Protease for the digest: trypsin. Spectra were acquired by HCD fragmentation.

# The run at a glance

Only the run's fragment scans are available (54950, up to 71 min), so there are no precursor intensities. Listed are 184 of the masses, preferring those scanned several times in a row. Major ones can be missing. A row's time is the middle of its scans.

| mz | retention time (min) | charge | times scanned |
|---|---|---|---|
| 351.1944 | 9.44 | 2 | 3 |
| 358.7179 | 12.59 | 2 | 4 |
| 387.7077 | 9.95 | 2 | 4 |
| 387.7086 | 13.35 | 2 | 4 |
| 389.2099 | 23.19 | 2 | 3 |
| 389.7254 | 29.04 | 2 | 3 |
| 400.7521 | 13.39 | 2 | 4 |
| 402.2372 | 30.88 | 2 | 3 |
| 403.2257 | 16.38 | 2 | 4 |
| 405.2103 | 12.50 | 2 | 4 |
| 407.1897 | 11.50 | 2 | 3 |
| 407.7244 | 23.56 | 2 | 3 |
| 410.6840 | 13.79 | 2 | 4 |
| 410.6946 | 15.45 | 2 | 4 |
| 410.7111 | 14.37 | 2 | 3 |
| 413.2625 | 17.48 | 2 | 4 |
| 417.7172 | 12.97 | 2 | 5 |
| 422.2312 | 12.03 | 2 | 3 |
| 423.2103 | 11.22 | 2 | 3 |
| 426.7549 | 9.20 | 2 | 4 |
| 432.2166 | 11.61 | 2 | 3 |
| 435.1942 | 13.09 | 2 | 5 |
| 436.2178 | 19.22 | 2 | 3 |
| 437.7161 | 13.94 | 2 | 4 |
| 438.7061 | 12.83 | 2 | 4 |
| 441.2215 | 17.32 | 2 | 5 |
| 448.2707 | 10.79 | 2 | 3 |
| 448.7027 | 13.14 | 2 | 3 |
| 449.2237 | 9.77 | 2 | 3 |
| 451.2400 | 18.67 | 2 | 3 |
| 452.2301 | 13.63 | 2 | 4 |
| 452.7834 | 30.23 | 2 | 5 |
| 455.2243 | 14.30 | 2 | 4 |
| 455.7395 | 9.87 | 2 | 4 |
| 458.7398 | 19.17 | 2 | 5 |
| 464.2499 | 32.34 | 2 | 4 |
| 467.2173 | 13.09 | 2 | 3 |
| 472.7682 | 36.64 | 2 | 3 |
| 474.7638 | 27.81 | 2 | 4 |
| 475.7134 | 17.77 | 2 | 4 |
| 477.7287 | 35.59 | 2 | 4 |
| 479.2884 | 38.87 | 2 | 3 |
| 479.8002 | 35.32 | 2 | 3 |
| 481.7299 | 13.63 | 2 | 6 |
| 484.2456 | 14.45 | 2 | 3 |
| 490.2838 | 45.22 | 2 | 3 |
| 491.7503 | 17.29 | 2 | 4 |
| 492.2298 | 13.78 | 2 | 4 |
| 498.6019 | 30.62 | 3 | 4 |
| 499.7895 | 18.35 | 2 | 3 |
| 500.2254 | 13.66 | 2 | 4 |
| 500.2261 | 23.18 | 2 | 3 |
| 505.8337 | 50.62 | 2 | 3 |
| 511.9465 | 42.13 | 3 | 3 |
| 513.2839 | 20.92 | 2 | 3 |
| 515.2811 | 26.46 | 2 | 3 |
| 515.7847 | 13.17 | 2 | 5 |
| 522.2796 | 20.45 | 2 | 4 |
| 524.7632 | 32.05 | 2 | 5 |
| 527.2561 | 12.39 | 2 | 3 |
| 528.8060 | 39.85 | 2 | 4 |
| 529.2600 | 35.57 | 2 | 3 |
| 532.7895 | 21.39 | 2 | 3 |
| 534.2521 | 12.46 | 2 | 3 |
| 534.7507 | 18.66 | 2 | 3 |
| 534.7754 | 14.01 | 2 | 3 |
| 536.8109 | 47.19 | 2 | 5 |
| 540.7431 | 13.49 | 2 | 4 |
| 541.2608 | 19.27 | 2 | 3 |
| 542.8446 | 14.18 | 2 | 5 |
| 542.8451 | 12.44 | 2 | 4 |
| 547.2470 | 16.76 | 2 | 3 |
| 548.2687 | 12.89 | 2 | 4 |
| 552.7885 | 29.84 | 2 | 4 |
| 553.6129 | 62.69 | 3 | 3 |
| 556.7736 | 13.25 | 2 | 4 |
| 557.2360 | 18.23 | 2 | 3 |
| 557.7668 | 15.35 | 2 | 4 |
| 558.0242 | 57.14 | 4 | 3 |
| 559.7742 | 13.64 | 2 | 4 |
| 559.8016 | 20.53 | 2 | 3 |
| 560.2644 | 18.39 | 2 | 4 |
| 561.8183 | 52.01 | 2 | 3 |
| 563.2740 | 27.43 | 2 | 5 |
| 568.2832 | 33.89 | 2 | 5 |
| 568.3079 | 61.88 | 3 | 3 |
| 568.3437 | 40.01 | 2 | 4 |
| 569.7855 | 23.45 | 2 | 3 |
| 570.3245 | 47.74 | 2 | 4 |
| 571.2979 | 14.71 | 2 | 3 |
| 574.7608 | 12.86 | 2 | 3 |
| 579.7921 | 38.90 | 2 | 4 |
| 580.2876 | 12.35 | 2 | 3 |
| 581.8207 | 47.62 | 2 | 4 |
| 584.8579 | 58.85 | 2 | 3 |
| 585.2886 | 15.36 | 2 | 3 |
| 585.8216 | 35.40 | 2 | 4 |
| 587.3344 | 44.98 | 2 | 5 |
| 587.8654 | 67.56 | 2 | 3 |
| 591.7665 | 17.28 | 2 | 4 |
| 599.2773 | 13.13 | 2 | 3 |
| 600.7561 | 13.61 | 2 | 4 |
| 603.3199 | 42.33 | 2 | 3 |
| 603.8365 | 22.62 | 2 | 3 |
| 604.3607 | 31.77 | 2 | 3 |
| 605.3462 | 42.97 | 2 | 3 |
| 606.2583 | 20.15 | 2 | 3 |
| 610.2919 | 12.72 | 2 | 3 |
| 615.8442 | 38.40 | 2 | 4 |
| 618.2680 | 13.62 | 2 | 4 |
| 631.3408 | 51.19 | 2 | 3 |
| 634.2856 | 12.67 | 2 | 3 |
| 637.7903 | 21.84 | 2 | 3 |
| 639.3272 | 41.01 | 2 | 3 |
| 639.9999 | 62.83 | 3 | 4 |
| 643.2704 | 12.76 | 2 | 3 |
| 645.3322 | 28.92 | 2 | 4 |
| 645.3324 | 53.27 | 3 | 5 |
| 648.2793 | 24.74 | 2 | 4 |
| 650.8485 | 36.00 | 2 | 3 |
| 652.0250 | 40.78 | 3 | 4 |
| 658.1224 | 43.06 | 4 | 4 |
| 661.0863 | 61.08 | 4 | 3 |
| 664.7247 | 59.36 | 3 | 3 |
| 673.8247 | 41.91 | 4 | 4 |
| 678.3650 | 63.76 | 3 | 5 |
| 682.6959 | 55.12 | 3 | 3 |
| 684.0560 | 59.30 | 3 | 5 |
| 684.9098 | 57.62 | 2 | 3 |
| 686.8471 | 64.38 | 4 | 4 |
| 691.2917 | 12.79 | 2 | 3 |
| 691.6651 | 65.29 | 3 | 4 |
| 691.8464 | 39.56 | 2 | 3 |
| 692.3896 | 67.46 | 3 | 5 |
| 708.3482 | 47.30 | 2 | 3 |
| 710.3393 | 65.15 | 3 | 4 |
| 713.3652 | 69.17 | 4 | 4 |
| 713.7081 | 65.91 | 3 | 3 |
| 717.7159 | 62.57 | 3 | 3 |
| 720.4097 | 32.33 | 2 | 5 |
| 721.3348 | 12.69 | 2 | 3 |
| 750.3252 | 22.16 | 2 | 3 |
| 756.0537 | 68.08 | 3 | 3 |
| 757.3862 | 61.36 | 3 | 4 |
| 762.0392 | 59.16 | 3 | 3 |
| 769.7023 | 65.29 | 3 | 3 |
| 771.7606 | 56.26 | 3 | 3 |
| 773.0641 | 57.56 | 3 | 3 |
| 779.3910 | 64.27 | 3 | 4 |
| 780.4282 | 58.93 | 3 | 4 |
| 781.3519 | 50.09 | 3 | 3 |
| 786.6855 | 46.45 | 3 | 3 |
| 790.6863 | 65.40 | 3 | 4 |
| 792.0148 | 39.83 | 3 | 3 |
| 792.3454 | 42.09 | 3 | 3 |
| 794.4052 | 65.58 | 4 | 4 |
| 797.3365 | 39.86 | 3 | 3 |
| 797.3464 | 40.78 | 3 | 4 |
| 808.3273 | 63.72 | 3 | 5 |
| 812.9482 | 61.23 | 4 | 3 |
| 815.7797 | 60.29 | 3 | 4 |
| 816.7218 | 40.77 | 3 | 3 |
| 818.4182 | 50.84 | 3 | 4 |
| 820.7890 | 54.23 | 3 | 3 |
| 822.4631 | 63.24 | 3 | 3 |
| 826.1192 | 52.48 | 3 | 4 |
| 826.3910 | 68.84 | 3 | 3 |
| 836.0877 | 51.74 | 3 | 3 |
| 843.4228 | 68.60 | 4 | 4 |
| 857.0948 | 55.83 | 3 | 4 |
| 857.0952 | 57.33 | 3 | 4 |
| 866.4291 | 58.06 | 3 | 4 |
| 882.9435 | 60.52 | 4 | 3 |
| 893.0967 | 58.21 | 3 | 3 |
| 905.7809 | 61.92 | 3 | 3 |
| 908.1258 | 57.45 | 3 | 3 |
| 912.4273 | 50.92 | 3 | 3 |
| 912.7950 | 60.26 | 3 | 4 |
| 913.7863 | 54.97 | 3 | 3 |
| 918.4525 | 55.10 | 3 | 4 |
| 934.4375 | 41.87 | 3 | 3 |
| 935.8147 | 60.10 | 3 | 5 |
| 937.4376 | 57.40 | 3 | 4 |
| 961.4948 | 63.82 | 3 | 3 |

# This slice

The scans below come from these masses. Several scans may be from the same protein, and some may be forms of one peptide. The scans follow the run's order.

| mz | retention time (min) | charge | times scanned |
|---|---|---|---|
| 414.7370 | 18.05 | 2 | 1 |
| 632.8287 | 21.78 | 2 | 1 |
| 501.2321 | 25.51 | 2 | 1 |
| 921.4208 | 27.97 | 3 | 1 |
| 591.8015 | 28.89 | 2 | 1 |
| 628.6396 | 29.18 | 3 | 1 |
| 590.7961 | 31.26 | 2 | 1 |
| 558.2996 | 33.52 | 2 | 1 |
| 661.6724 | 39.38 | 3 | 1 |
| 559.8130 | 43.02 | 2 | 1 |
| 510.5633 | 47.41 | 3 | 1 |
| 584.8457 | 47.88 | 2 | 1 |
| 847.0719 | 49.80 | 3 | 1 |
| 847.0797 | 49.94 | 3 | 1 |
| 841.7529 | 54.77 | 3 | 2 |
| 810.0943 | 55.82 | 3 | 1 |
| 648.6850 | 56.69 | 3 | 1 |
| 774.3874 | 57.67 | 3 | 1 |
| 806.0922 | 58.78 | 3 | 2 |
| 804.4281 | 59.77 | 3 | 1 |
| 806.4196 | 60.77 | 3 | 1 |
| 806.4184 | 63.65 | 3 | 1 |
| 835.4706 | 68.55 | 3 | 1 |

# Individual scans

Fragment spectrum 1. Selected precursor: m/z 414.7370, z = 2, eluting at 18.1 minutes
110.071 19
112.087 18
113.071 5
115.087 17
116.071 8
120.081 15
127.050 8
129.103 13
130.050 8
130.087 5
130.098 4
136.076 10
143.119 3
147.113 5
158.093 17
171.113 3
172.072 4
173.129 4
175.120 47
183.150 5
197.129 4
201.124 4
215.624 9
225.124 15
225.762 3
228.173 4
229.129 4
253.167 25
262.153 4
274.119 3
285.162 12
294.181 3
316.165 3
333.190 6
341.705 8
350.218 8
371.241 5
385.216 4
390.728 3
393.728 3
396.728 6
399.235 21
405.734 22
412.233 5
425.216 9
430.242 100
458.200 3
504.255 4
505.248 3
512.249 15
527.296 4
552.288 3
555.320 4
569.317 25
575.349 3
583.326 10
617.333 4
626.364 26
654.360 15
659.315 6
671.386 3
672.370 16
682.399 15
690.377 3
Peptide matches:
* [+42.0106]-SLRPSAR - favoured
Assigned peaks:
  175.12 y1 +R
  333.19 y3 +SA
  430.24 y4 +P
  215.62 y4++
  350.22 y6++ +LR
  130.05 b1 +[+42.0106]-S
  399.24 b3 +LR
  583.33 b5 +PS
  654.36 b6 +A
  158.09 y1-NH3
  229.13 y2-NH3
  316.17 y3-NH3
  412.23 y4-H2O
  569.32 y5-NH3
  285.16 y5-NH3++
  682.40 y6-NH3
  341.71 y6-NH3++
  225.12 b2-H2O
  371.24 a3
  626.36 a6
  405.73 prec-H2O++
  112.09 imm(R-NH3)

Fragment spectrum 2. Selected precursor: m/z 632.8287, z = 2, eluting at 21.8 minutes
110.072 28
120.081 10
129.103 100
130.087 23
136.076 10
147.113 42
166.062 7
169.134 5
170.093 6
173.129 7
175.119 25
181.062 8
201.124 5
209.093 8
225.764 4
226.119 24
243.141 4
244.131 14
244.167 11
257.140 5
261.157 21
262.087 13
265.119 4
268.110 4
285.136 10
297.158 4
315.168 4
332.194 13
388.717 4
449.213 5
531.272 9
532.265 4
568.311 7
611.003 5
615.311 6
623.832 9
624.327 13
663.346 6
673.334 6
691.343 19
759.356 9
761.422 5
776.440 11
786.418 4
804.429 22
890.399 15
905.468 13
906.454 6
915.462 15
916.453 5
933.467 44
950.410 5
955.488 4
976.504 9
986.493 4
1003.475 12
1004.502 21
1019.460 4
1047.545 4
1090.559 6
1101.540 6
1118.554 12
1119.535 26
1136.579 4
Peptide matches:
* EYRELIEANK - secure
Assigned peaks:
  147.11 y1 +K
  261.16 y2 +N
  332.19 y3 +A
  568.31 y9++
  449.21 b3 +EYR
  691.34 b5 +EL
  804.43 b6 +I
  933.47 b7 +E
  1004.50 b8 +A
  1118.55 b9 +N
  129.10 y1-H2O
  130.09 y1-NH3
  244.13 y2-NH3
  315.17 y3-NH3
  673.33 b5-H2O
  786.42 b6-H2O
  915.46 b7-H2O
  916.45 b7-NH3
  986.49 b8-H2O
  1101.54 b9-NH3
  265.12 a2
  663.35 a5
  1090.56 a9
  623.83 prec-H2O++
  624.33 prec-NH3++
  136.08 imm(Y)

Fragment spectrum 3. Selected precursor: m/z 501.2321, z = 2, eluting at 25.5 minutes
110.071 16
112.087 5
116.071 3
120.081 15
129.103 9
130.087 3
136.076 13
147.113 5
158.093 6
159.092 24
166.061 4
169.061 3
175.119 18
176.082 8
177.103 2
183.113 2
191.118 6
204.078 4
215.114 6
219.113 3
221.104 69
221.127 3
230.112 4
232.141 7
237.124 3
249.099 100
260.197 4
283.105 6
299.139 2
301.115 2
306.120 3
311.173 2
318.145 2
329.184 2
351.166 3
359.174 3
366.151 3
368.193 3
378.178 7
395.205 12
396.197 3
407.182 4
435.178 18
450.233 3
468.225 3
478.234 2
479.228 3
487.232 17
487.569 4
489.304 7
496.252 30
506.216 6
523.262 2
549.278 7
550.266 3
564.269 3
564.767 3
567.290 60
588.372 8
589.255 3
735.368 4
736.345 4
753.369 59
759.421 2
Peptide matches:
* [-17.0265]-QHWATYGR - secure
Assigned peaks:
  175.12 y1 +R
  232.14 y2 +G
  395.21 y3 +Y
  496.25 y4 +T
  567.29 y5 +A
  753.37 y6 +W
  249.10 b2 +[-17.0265]-QH
  435.18 b3 +W
  506.22 b4 +A
  158.09 y1-NH3
  215.11 y2-NH3
  378.18 y3-NH3
  479.23 y4-NH3
  549.28 y5-H2O
  550.27 y5-NH3
  736.35 y6-NH3
  589.26 b5-H2O
  221.10 a2
  407.18 a3
  359.17 int(WAT)
  110.07 imm(H)
  112.09 imm(R-NH3)
  136.08 imm(Y)
  159.09 imm(W)

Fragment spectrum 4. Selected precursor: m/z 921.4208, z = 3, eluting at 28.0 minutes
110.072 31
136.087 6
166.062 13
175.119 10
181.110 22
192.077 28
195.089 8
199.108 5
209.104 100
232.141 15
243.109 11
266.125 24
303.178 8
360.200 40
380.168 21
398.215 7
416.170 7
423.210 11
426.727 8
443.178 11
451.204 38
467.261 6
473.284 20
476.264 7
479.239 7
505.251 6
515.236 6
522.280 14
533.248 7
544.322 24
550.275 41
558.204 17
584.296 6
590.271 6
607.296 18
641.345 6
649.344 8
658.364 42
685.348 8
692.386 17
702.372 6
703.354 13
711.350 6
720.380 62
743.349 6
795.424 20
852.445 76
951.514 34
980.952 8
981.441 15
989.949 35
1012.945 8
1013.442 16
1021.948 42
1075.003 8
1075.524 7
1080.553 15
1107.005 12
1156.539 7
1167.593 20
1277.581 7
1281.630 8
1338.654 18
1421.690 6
Peptide matches:
* AHGNAVGLPTEDDM[+15.9949]GNSEVGHNALGAGR - secure
Assigned peaks:
  175.12 y1 +R
  232.14 y2 +G
  303.18 y3 +A
  360.20 y4 +G
  473.28 y5 +L
  544.32 y6 +A
  658.36 y7 +N
  795.42 y8 +H
  398.22 y8++
  852.45 y9 +G
  426.73 y9++
  951.51 y10 +V
  476.26 y10++
  1080.55 y11 +E
  1167.59 y12 +S
  584.30 y12++
  1281.63 y13 +N
  1338.65 y14 +G
  743.35 y15++ +M[+15.9949]
  1021.95 y20++
  1107.01 y22++ +GL
  1156.54 y23++ +V
  209.10 b2 +AH
  266.13 b3 +G
  380.17 b4 +N
  451.20 b5 +A
  550.28 b6 +V
  607.30 b7 +G
  720.38 b8 +L
  1277.58 b13
  1421.69 y15-CH4SO
  711.35 y15-CH4SO++
  989.95 y20-CH4SO++
  1012.95 y20-H2O++
  1013.44 y20-NH3++
  1075.00 y22-CH4SO++
  533.25 b6-NH3
  590.27 b7-NH3
  702.37 b8-H2O
  703.35 b8-NH3
  181.11 a2
  423.21 a5
  522.28 a6
  692.39 a8
  195.09 int(HG)
  199.11 int(PT)
  243.11 int(GNA)
  443.18 int(PTED)
  558.20 int(PTEDD)
  110.07 imm(H)

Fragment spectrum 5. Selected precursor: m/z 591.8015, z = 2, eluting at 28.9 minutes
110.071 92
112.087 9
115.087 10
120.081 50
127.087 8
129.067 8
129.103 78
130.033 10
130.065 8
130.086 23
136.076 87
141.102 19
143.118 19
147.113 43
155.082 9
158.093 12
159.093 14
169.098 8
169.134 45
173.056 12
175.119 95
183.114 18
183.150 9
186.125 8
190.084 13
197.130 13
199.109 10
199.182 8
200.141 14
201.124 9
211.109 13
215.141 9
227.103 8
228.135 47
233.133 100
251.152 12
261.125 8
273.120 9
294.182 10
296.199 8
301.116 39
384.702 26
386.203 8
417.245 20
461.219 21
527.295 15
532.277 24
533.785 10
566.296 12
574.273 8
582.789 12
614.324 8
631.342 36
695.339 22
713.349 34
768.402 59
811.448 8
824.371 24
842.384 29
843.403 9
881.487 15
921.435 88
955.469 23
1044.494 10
Peptide matches:
* LNIEGSSSTFK - secure
Assigned peaks:
  147.11 y1 +K
  294.18 y2 +F
  713.35 y7
  842.38 y8 +E
  955.47 y9 +I
  228.14 b2 +LN
  614.32 b6
  129.10 y1-H2O
  130.09 y1-NH3
  695.34 y7-H2O
  824.37 y8-H2O
  211.11 b2-NH3
  200.14 a2
  120.08 imm(F)

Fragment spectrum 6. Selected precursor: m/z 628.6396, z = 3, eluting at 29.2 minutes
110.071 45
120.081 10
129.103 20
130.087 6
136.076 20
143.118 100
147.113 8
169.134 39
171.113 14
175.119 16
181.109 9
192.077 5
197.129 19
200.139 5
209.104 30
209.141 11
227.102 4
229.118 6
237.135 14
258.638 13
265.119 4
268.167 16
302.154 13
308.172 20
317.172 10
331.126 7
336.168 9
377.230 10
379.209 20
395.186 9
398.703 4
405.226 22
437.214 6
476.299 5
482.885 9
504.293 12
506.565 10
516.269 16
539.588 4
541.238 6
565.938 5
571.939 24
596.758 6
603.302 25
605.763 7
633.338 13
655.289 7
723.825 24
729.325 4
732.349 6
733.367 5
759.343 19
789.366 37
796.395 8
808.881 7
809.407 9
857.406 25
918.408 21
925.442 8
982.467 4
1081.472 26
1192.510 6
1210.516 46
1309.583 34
Peptide matches:
* GLPVAHVEYEGESHGFR - secure
Assigned peaks:
  175.12 y1 +R
  379.21 y3 +GF
  516.27 y4 +H
  258.64 y4++
  603.30 y5 +S
  302.15 y5++
  732.35 y6 +E
  789.37 y7 +G
  395.19 y7++
  918.41 y8 +E
  1081.47 y9 +Y
  541.24 y9++
  1210.52 y10 +E
  605.76 y10++
  1309.58 y11 +V
  655.29 y11++
  723.83 y12++ +H
  759.34 y13++ +A
  808.88 y14++ +V
  539.59 y14+++
  857.41 y15++ +P
  571.94 y15+++
  171.11 b2 +GL
  268.17 b3 +P
  1192.51 y10-H2O
  596.76 y10-H2O++
  143.12 a2
  169.13 int(PV-CO)
  181.11 int(AH-CO)
  197.13 int(PV)
  209.10 int(AH)
  209.14 int(HV-CO)
  229.12 int(VE)
  237.14 int(HV)
  308.17 int(VAH)
  405.23 int(PVAH)
  437.21 int(AHVE)
  504.29 int(PVAHV)
  633.34 int(PVAHVE)
  110.07 imm(H)
  120.08 imm(F)
  136.08 imm(Y)

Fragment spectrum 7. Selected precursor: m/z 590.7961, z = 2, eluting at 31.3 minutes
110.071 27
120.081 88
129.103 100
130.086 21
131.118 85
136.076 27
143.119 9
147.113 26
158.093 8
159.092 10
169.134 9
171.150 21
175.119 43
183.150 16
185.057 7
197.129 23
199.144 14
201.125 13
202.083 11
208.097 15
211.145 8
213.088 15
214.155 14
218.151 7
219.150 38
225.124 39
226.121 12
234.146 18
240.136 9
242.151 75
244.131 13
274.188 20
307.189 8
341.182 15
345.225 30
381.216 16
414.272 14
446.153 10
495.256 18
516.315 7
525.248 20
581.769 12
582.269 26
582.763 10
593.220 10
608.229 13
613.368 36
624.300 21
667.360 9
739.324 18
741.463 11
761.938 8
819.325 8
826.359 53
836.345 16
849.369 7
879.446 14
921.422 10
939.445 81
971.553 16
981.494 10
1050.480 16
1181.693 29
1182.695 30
Peptide matches:
* LQLSDENFSK - secure
Assigned peaks:
  147.11 y1 +K
  234.15 y2 +S
  381.22 y3 +F
  495.26 y4 +N
  624.30 y5 +E
  739.32 y6 +D
  826.36 y7 +S
  939.45 y8 +L
  242.15 b2 +LQ
  129.10 y1-H2O
  130.09 y1-NH3
  1050.48 y9-NH3
  525.25 y9-H2O++
  225.12 b2-NH3
  214.16 a2
  446.15 int(SDEN)
  120.08 imm(F)

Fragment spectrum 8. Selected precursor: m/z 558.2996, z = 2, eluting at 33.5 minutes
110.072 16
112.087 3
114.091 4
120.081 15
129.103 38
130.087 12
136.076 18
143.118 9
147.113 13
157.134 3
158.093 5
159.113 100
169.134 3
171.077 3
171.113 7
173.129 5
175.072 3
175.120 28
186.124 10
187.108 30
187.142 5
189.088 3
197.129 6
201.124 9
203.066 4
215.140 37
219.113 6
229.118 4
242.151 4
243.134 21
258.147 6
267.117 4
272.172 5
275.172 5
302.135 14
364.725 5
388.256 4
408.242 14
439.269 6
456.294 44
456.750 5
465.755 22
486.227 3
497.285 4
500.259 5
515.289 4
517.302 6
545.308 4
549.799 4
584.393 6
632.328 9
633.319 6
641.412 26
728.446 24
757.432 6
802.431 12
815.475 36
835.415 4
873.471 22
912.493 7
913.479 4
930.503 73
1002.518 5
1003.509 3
Peptide matches:
* LEAGLDELQK - secure
Assigned peaks:
  147.11 y1 +K
  275.17 y2 +Q
  388.26 y3 +L
  517.30 y4 +E
  632.33 y5 +D
  802.43 y7 +GL
  873.47 y8 +A
  1002.52 y9 +E
  243.13 b2 +LE
  129.10 y1-H2O
  130.09 y1-NH3
  258.15 y2-NH3
  215.14 a2

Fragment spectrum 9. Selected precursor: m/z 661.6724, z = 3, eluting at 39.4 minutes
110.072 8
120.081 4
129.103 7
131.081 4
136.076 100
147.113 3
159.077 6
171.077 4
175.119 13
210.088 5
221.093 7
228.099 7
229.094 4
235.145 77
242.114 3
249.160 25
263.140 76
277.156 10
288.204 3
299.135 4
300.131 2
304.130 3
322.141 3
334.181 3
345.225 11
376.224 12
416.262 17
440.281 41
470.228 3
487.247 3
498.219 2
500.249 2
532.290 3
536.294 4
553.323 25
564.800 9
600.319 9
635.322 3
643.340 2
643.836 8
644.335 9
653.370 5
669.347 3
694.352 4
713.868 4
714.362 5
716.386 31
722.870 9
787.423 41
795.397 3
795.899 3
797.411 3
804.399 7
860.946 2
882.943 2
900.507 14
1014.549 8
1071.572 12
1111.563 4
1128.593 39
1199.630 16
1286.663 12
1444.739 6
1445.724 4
Peptide matches:
* VYLYGTSAGGNLAYHAGLR - secure
Assigned peaks:
  175.12 y1 +R
  288.20 y2 +L
  345.23 y3 +G
  416.26 y4 +A
  553.32 y5 +H
  716.39 y6 +Y
  787.42 y7 +A
  900.51 y8 +L
  1014.55 y9 +N
  1071.57 y10 +G
  536.29 y10++
  1128.59 y11 +G
  564.80 y11++
  1199.63 y12 +A
  600.32 y12++
  1286.66 y13 +S
  643.84 y13++
  1444.74 y15 +GT
  722.87 y15++
  804.40 y16++ +Y
  860.95 y17++ +L
  263.14 b2 +VY
  376.22 b3 +L
  1111.56 y11-NH3
  635.32 y13-NH3++
  713.87 y15-H2O++
  714.36 y15-NH3++
  795.40 y16-H2O++
  235.15 a2
  131.08 int(GT-CO)
  159.08 int(GT)
  221.09 int(YG)
  229.09 int(GGN)
  249.16 int(YL-CO)
  277.16 int(YL)
  300.13 int(AGGN)
  304.13 int(YGT-H2O)
  322.14 int(YGT)
  110.07 imm(H)
  136.08 imm(Y)
  644.34 y13++ isotope
  795.90 y16-H2O++ isotope

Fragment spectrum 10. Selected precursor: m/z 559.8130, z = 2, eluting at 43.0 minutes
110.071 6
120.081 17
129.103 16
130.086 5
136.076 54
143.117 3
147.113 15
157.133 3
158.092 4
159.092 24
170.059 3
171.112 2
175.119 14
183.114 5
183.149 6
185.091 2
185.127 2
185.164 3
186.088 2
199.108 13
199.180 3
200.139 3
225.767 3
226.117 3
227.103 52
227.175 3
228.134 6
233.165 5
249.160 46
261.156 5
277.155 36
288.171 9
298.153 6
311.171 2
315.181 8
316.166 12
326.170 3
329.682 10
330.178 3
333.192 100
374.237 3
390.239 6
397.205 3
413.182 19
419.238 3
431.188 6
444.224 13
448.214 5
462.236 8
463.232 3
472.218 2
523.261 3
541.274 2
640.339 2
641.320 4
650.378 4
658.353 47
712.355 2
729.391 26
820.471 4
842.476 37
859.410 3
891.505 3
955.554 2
Peptide matches:
* YLLAPIDASR - secure
Assigned peaks:
  175.12 y1 +R
  333.19 y3 +AS
  448.21 y4 +D
  658.35 y6 +PI
  329.68 y6++
  729.39 y7 +A
  842.48 y8 +L
  955.55 y9 +L
  277.16 b2 +YL
  390.24 b3 +L
  158.09 y1-NH3
  315.18 y3-H2O
  431.19 y4-NH3
  640.34 y6-H2O
  641.32 y6-NH3
  249.16 a2
  157.13 int(LA-CO)
  185.13 int(LA)
  199.18 int(LL-CO)
  227.18 int(LL)
  326.17 int(PID)
  136.08 imm(Y)

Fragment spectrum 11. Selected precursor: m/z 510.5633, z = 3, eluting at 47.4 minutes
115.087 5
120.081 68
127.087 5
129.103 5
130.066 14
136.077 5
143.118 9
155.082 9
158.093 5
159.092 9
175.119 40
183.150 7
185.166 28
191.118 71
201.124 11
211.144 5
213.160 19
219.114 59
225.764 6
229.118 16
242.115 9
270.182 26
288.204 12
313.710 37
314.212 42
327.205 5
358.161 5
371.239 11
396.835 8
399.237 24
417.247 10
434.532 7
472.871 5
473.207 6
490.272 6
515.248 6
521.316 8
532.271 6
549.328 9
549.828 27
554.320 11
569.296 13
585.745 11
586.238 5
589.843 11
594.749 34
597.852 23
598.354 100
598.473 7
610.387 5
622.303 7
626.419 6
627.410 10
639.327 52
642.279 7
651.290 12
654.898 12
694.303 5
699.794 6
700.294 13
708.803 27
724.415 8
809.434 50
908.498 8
Peptide matches:
* IDIPYAASEDELR with a calcium ion in place of two protons (+37.947 Da); the site is not settled - probable
Assigned peaks:
  175.12 y1 +R
  288.20 y2 +L
  417.25 y3 +E
  532.27 y4 +D
  594.75 y10++
  396.84 y10+++
  651.29 y11++ +I
  434.53 y11+++
  708.80 y12++ +D
  472.87 y12+++
  229.12 b2 +ID
  158.09 y1-NH3
  399.24 y3-H2O
  515.25 y4-NH3
  585.75 y10-H2O++
  586.24 y10-NH3++
  642.28 y11-H2O++
  699.79 y12-H2O++
  700.29 y12-NH3++
  201.12 a2
  314.21 a3
  358.16 int(DEL)
  136.08 imm(Y)
  473.21 y12+++ isotope

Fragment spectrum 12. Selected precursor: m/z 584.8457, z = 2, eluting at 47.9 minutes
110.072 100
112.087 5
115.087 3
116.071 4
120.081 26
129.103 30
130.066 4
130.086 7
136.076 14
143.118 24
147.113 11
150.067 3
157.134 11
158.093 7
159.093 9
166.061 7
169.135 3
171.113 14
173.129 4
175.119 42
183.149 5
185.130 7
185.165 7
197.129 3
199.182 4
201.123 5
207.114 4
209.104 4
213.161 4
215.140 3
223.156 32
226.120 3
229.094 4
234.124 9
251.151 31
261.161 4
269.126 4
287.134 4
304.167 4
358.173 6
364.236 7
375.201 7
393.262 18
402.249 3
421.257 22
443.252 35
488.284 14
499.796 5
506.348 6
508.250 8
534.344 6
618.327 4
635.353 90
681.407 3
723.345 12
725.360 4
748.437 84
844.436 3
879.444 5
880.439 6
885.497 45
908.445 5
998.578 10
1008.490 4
Peptide matches:
* GLLHIFLAER - secure
Assigned peaks:
  175.12 y1 +R
  375.20 y3 +AE
  488.28 y4 +L
  635.35 y5 +F
  748.44 y6 +I
  885.50 y7 +H
  443.25 y7++
  998.58 y8 +L
  499.80 y8++
  171.11 b2 +GL
  421.26 b4 +LH
  534.34 b5 +I
  681.41 b6 +F
  158.09 y1-NH3
  287.13 y2-NH3
  358.17 y3-NH3
  618.33 y5-NH3
  143.12 a2
  393.26 a4
  506.35 a5
  157.13 int(LA-CO)
  185.13 int(LA)
  223.16 int(LH-CO)
  251.15 int(LH)
  261.16 int(IF)
  364.24 int(LLH)
  110.07 imm(H)
  112.09 imm(R-NH3)
  120.08 imm(F)

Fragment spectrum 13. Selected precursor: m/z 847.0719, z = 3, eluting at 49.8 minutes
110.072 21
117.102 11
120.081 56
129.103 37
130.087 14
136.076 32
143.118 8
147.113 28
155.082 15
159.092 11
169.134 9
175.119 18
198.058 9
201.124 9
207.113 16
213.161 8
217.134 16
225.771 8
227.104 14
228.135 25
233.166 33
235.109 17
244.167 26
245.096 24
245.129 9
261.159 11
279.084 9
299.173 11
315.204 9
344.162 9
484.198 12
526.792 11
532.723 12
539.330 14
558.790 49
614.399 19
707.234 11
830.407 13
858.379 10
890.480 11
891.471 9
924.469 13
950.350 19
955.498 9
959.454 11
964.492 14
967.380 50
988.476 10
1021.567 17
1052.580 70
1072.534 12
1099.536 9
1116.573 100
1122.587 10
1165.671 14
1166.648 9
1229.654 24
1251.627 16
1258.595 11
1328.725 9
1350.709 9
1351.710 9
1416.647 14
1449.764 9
Peptide matches:
* FLQM[+15.9949]SDDNPFVIPEM[+15.9949]EPTLRK - probable
Assigned peaks:
  147.11 y1 +K
  614.40 y5
  890.48 y7 +M[+15.9949]E
  1116.57 y9 +PE
  558.79 y9++
  1229.65 y10 +I
  1328.73 y11 +V
  261.16 b2 +FL
  967.38 b8
  129.10 y1-H2O
  130.09 y1-NH3
  1052.58 y9-CH4SO
  1099.54 y9-NH3
  526.79 y9-CH4SO++
  950.35 b8-NH3
  233.17 a2
  120.08 imm(F)

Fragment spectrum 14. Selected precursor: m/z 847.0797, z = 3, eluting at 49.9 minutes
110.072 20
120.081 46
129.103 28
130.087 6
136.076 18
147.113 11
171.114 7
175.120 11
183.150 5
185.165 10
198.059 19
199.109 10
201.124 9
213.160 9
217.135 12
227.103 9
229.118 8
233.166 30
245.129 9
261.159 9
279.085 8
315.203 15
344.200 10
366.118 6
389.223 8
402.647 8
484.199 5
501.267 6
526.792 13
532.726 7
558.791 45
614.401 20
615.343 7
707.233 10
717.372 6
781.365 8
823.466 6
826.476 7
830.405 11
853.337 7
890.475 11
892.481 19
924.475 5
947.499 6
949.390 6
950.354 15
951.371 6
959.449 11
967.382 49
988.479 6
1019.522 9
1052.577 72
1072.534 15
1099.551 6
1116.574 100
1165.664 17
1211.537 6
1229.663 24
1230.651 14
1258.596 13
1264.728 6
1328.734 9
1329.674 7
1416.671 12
The same precursor as scan 13 and at about the same time. Recurring here: that scan's b8, y1, y5, y7, y9, y9++, y10 and y11.
Peptide matches:
* FLQM[+15.9949]SDDNPFVIPEM[+15.9949]EPTLRK - secure
Assigned peaks:
  147.11 y1 +K
  614.40 y5
  890.48 y7 +M[+15.9949]E
  1019.52 y8 +E
  1116.57 y9 +P
  558.79 y9++
  1229.66 y10 +I
  615.34 y10++
  1328.73 y11 +V
  261.16 b2 +FL
  389.22 b3 +Q
  853.34 b7
  967.38 b8 +N
  129.10 y1-H2O
  130.09 y1-NH3
  826.48 y7-CH4SO
  501.27 y8-H2O++
  1052.58 y9-CH4SO
  1099.55 y9-NH3
  526.79 y9-CH4SO++
  1165.66 y10-CH4SO
  1264.73 y11-CH4SO
  949.39 b8-H2O
  950.35 b8-NH3
  233.17 a2
  171.11 int(PT-CO)
  185.17 int(VI-CO)
  199.11 int(PT)
  213.16 int(VI)
  217.14 int(PF-CO)
  227.10 int(PE)
  245.13 int(PF)
  344.20 int(PFV)
  120.08 imm(F)

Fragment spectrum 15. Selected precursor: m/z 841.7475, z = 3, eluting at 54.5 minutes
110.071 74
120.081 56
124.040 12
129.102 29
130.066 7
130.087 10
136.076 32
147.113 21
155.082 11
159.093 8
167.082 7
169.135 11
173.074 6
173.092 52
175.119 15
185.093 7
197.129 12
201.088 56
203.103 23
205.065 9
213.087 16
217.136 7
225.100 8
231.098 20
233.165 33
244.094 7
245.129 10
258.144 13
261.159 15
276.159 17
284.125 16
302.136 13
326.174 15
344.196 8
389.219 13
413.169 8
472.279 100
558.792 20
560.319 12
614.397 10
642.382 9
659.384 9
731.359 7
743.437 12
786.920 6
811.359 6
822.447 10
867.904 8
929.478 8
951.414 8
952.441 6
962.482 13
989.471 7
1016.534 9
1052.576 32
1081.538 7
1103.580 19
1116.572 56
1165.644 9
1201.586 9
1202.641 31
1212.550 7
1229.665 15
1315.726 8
Peptide matches:
* FLQMSDDNPFVIPEM[+15.9949]EPTLRK - uncertain
Assigned peaks:
  147.11 y1 +K
  614.40 y5
  743.44 y6 +E
  1116.57 y9 +PEM[+15.9949]
  558.79 y9++
  1229.67 y10 +I
  786.92 y13++ +PFV
  261.16 b2 +FL
  389.22 b3 +Q
  129.10 y1-H2O
  130.09 y1-NH3
  1052.58 y9-CH4SO
  233.17 a2
  344.20 int(PFV)
  120.08 imm(F)

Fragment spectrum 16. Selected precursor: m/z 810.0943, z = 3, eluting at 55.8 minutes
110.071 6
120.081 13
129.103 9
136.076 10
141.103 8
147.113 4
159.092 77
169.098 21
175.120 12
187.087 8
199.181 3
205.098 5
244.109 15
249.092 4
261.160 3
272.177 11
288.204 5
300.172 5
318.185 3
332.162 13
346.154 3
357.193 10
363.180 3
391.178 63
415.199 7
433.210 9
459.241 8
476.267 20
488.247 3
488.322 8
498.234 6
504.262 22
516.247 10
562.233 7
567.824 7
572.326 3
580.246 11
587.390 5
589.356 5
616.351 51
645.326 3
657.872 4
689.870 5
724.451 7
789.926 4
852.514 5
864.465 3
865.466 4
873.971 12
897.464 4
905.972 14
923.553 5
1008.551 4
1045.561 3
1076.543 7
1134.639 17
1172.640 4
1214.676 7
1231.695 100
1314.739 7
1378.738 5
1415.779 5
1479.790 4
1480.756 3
Peptide matches:
* FGWIIPAYTM[+15.9949]PPNAQHVTVLR selected as M+1 - secure
Assigned peaks:
  175.12 y1 +R
  288.20 y2 +L
  488.32 y4 +TV
  587.39 y5 +V
  724.45 y6 +H
  852.51 y7 +Q
  923.55 y8 +A
  1134.64 y10 +PN
  567.82 y10++
  1231.70 y11 +P
  616.35 y11++
  1378.74 y12 +M[+15.9949]
  689.87 y12++
  1479.79 y13 +T
  905.97 y16++ +PAY
  205.10 b2 +FG
  391.18 b3 +W
  504.26 b4 +I
  1214.68 y11-NH3
  1314.74 y12-CH4SO
  657.87 y12-CH4SO++
  1415.78 y13-CH4SO
  873.97 y16-CH4SO++
  897.46 y16-NH3++
  187.09 b2-H2O
  363.18 a3
  476.27 a4
  141.10 int(PA-CO)
  169.10 int(PA)
  244.11 int(GW)
  249.09 int(TM[+15.9949])
  272.18 int(WI-CO)
  300.17 int(WI)
  332.16 int(PAY)
  357.19 int(GWI)
  433.21 int(PAYT)
  580.25 int(PAYTM[+15.9949])
  110.07 imm(H)
  120.08 imm(F)
  136.08 imm(Y)
  159.09 imm(W)

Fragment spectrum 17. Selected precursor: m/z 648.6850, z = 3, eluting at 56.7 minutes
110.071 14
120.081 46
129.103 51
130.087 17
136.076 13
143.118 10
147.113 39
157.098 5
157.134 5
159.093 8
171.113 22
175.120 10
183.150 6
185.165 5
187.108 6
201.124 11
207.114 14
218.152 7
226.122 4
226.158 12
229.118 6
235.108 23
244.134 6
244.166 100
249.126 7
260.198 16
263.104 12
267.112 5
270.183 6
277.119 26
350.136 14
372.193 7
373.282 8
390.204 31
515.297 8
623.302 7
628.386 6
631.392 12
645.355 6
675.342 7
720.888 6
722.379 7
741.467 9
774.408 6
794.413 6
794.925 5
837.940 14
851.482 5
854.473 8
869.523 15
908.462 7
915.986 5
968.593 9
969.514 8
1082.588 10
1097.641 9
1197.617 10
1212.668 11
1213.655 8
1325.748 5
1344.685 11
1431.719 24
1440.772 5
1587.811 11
Peptide matches:
* LGVSFDLDEVQLIRDPK - secure
Assigned peaks:
  147.11 y1 +K
  244.17 y2 +P
  515.30 y4 +RD
  628.39 y5 +I
  741.47 y6 +L
  869.52 y7 +Q
  968.59 y8 +V
  1097.64 y9 +E
  1212.67 y10 +D
  1325.75 y11 +L
  1440.77 y12 +D
  720.89 y12++
  837.94 y14++ +SF
  915.99 y16++ +GV
  171.11 b2 +LG
  270.18 b3 +V
  129.10 y1-H2O
  130.09 y1-NH3
  226.16 y2-H2O
  143.12 a2
  157.10 int(GV)
  187.11 int(VS)
  201.12 int(DL-CO)
  207.11 int(SF-CO)
  229.12 int(DL)
  235.11 int(SF)
  263.10 int(FD)
  350.14 int(SFD)
  120.08 imm(F)

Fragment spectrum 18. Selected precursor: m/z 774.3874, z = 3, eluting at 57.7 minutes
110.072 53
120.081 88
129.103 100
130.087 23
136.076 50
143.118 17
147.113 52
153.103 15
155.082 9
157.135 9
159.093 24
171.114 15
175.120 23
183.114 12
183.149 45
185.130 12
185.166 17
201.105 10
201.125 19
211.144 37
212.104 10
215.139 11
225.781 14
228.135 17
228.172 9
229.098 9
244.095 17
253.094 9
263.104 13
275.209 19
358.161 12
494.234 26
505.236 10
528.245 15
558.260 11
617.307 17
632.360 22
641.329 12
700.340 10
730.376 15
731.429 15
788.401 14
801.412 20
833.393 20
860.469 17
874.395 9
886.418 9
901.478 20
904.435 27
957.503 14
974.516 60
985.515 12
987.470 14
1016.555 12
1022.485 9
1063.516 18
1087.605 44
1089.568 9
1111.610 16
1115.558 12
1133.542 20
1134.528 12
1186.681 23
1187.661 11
Peptide matches:
* KPEDFIAFDM[+15.9949]PLLFIHDEK - secure
Assigned peaks:
  147.11 y1 +K
  528.25 y4 +HDE
  641.33 y5 +I
  788.40 y6 +F
  901.48 y7 +L
  1111.61 y9 +PL
  730.38 b6
  801.41 b7 +A
  1063.52 b9 +FD
  129.10 y1-H2O
  130.09 y1-NH3
  110.07 imm(H)
  120.08 imm(F)

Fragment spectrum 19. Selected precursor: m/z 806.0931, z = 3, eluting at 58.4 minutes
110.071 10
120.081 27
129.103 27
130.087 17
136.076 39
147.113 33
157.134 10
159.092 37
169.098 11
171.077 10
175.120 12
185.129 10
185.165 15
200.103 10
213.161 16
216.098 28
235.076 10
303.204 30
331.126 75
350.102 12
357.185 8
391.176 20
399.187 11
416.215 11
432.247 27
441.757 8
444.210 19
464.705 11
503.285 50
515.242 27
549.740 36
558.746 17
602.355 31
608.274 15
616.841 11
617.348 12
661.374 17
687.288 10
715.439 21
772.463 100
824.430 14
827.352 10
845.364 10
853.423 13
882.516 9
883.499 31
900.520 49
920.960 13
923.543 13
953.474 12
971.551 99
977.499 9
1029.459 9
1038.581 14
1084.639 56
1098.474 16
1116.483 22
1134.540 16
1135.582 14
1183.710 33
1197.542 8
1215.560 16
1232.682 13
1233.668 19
Peptide matches:
* TNDLAGDGTTTSVVLAQGLVAEGVK - secure
Assigned peaks:
  147.11 y1 +K
  303.20 y3 +GV
  432.25 y4 +E
  503.29 y5 +A
  602.36 y6 +V
  715.44 y7 +L
  772.46 y8 +G
  900.52 y9 +Q
  971.55 y10 +A
  1084.64 y11 +L
  1183.71 y12 +V
  216.10 b2 +TN
  331.13 b3 +D
  444.21 b4 +L
  515.24 b5 +A
  845.36 b9
  129.10 y1-H2O
  130.09 y1-NH3
  882.52 y9-H2O
  883.50 y9-NH3
  441.76 y9-H2O++
  827.35 b9-H2O
  1029.46 b11-H2O
  1116.48 b12-H2O
  1215.56 b13-H2O
  416.22 a4
  157.13 int(LA-CO)
  185.13 int(LA)
  185.17 int(VL-CO)
  200.10 int(AQ)
  213.16 int(VL)

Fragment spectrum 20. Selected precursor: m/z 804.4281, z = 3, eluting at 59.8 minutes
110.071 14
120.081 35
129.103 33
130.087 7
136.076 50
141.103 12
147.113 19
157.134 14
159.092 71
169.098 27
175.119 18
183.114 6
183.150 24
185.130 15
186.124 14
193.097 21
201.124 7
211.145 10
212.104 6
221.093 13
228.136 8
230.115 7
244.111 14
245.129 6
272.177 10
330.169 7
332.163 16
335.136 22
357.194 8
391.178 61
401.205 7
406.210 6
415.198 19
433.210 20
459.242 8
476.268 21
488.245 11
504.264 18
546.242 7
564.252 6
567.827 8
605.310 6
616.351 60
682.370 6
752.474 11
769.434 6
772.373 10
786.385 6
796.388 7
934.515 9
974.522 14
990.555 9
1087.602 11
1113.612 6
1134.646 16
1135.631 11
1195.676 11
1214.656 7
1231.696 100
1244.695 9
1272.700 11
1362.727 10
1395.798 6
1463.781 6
Peptide matches:
* FGWIIPAYTMPPNAQHVTVLR - probable
Assigned peaks:
  175.12 y1 +R
  1134.65 y10
  567.83 y10++
  1231.70 y11 +P
  616.35 y11++
  1362.73 y12 +M
  1463.78 y13 +T
  391.18 b3 +FGW
  504.26 b4 +I
  1214.66 y11-NH3
  476.27 a4
  141.10 int(PA-CO)
  169.10 int(PA)
  183.11 int(VT-H2O)
  183.15 int(IP-CO)
  201.12 int(VT)
  211.15 int(IP)
  212.10 int(PN)
  244.11 int(GW)
  332.16 int(PAY)
  357.19 int(GWI)
  433.21 int(PAYT)
  564.25 int(PAYTM)
  110.07 imm(H)
  120.08 imm(F)
  136.08 imm(Y)
  159.09 imm(W)

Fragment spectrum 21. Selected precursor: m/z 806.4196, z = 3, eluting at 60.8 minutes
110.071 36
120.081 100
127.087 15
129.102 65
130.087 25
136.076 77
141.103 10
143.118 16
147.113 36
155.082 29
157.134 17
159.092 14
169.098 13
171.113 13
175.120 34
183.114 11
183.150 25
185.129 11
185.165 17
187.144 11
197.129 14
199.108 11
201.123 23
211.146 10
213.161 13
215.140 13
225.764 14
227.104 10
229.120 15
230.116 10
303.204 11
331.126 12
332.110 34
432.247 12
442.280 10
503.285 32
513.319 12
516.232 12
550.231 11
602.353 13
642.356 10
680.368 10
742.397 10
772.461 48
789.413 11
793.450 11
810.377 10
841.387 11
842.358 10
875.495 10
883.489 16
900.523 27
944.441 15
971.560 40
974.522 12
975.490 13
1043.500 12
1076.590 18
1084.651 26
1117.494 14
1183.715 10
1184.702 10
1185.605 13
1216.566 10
Against scan 19, the neutral mass is about 0.98 Da heavier. Recurring here: that scan's y4, y5, y6, y8, y9, y10, y11 and y12. Moved by the same mass: that scan's b3 to 332.11, b5 to 516.23.
Peptide matches:
* TN[+0.9840]DLAGDGTTTSVVLAQGLVAEGVK - probable
Assigned peaks:
  147.11 y1 +K
  303.20 y3 +GV
  432.25 y4 +E
  503.29 y5 +A
  602.35 y6 +V
  772.46 y8 +GL
  900.52 y9 +Q
  971.56 y10 +A
  1084.65 y11 +L
  1183.72 y12 +V
  332.11 b3 +TN[+0.9840]D
  516.23 b5 +LA
  129.10 y1-H2O
  130.09 y1-NH3
  883.49 y9-NH3
  331.13 int(GDGT)

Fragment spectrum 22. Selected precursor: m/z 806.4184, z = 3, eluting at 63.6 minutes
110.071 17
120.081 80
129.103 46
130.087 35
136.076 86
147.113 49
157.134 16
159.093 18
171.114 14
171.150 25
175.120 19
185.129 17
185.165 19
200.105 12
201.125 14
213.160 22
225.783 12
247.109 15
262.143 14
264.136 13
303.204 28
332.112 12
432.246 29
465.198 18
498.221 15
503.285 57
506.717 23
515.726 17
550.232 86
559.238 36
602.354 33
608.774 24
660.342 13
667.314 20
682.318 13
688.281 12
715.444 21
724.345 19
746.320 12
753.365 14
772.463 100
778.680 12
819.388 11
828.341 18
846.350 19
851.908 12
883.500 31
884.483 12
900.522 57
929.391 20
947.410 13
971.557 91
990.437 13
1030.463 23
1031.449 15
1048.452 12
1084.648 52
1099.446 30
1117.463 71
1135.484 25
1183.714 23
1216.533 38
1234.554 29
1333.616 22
The same precursor as scan 21, but 3 min later. Recurring here: scan 21's y4, y5, y6, y8, y9, y10, y11 and y12.
Peptide matches:
* TN[+0.9840]DLAGDGTTTSVVLAQGLVAEGVK - probable
Assigned peaks:
  147.11 y1 +K
  303.20 y3 +GV
  432.25 y4 +E
  503.29 y5 +A
  602.35 y6 +V
  715.44 y7 +L
  772.46 y8 +G
  900.52 y9 +Q
  971.56 y10 +A
  1084.65 y11 +L
  1183.71 y12 +V
  332.11 b3 +TN[+0.9840]D
  688.28 b7
  846.35 b9 +GT
  947.41 b10 +T
  1048.45 b11 +T
  1135.48 b12 +S
  1234.55 b13 +V
  1333.62 b14 +V
  129.10 y1-H2O
  130.09 y1-NH3
  883.50 y9-NH3
  498.22 b5-H2O
  828.34 b9-H2O
  929.39 b10-H2O
  1117.46 b12-H2O
  1216.53 b13-H2O
  157.13 int(LA-CO)
  171.11 int(GL)
  185.13 int(LA)
  185.17 int(VL-CO)
  200.11 int(AQ)
  213.16 int(VL)

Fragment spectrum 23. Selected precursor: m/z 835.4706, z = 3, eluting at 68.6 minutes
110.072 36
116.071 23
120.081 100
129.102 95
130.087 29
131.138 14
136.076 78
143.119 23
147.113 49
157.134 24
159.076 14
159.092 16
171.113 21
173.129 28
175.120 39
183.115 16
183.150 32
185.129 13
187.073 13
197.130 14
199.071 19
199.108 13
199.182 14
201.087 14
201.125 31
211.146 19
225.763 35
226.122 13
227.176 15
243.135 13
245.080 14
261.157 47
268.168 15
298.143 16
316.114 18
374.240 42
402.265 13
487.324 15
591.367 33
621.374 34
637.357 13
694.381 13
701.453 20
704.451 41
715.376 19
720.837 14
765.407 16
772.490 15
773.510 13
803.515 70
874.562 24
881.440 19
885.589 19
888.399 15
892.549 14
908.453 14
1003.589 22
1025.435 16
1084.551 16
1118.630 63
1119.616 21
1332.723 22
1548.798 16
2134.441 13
Peptide matches:
* [-17.0265]-QRPLLIVAEDVDSEALATLILNK - secure
Assigned peaks:
  147.11 y1 +K
  261.16 y2 +N
  374.24 y3 +L
  487.32 y4 +I
  701.45 y6 +TL
  772.49 y7 +A
  885.59 y8 +L
  591.37 b5
  704.45 b6 +I
  803.52 b7 +V
  402.27 b7++
  874.56 b8 +A
  1003.59 b9 +E
  1118.63 b10 +D
  1332.72 b12 +VD
  1548.80 b14 +SE
  129.10 y1-H2O
  130.09 y1-NH3
  316.11 int(AED)

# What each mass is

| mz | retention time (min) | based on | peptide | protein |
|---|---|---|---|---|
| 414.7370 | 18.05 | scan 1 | [+42.0106]-SLRPSAR (uncertain) | - |
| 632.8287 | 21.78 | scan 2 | EYRELIEANK | - |
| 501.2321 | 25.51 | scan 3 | [-17.0265]-QHWATYGR | phosphoglucomutase (alpha-D-glucose-1,6-bisphosphate-dependent) (A0A9R1GHJ9) |
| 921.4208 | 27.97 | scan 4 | AHGNAVGLPTEDDM[+15.9949]GNSEVGHNALGAGR | - |
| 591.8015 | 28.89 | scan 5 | LNIEGSSSTFK | - |
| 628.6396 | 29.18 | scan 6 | GLPVAHVEYEGESHGFR | - |
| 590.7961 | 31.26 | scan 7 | LQLSDENFSK | - |
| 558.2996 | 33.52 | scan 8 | LEAGLDELQK | - |
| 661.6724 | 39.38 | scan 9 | VYLYGTSAGGNLAYHAGLR | - |
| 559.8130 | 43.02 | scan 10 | YLLAPIDASR | - |
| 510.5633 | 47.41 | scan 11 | IDIPYAASEDELR + a calcium ion in place of two protons (+37.947 Da) (site open) | - |
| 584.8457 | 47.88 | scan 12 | GLLHIFLAER | - |
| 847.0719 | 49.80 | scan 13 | FLQM[+15.9949]SDDNPFVIPEM[+15.9949]EPTLRK | - |
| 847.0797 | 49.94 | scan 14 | FLQM[+15.9949]SDDNPFVIPEM[+15.9949]EPTLRK | - |
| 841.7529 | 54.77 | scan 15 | FLQMSDDNPFVIPEM[+15.9949]EPTLRK (only a guess) | - |
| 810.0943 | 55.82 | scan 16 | FGWIIPAYTM[+15.9949]PPNAQHVTVLR selected as M+1 | - |
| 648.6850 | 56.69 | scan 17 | LGVSFDLDEVQLIRDPK | - |
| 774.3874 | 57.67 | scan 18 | KPEDFIAFDM[+15.9949]PLLFIHDEK | - |
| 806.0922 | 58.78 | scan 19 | TNDLAGDGTTTSVVLAQGLVAEGVK | - |
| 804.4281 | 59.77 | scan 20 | FGWIIPAYTMPPNAQHVTVLR | - |
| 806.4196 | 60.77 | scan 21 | TN[+0.9840]DLAGDGTTTSVVLAQGLVAEGVK | - |
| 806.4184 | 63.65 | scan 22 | TN[+0.9840]DLAGDGTTTSVVLAQGLVAEGVK | - |
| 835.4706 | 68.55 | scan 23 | [-17.0265]-QRPLLIVAEDVDSEALATLILNK | - |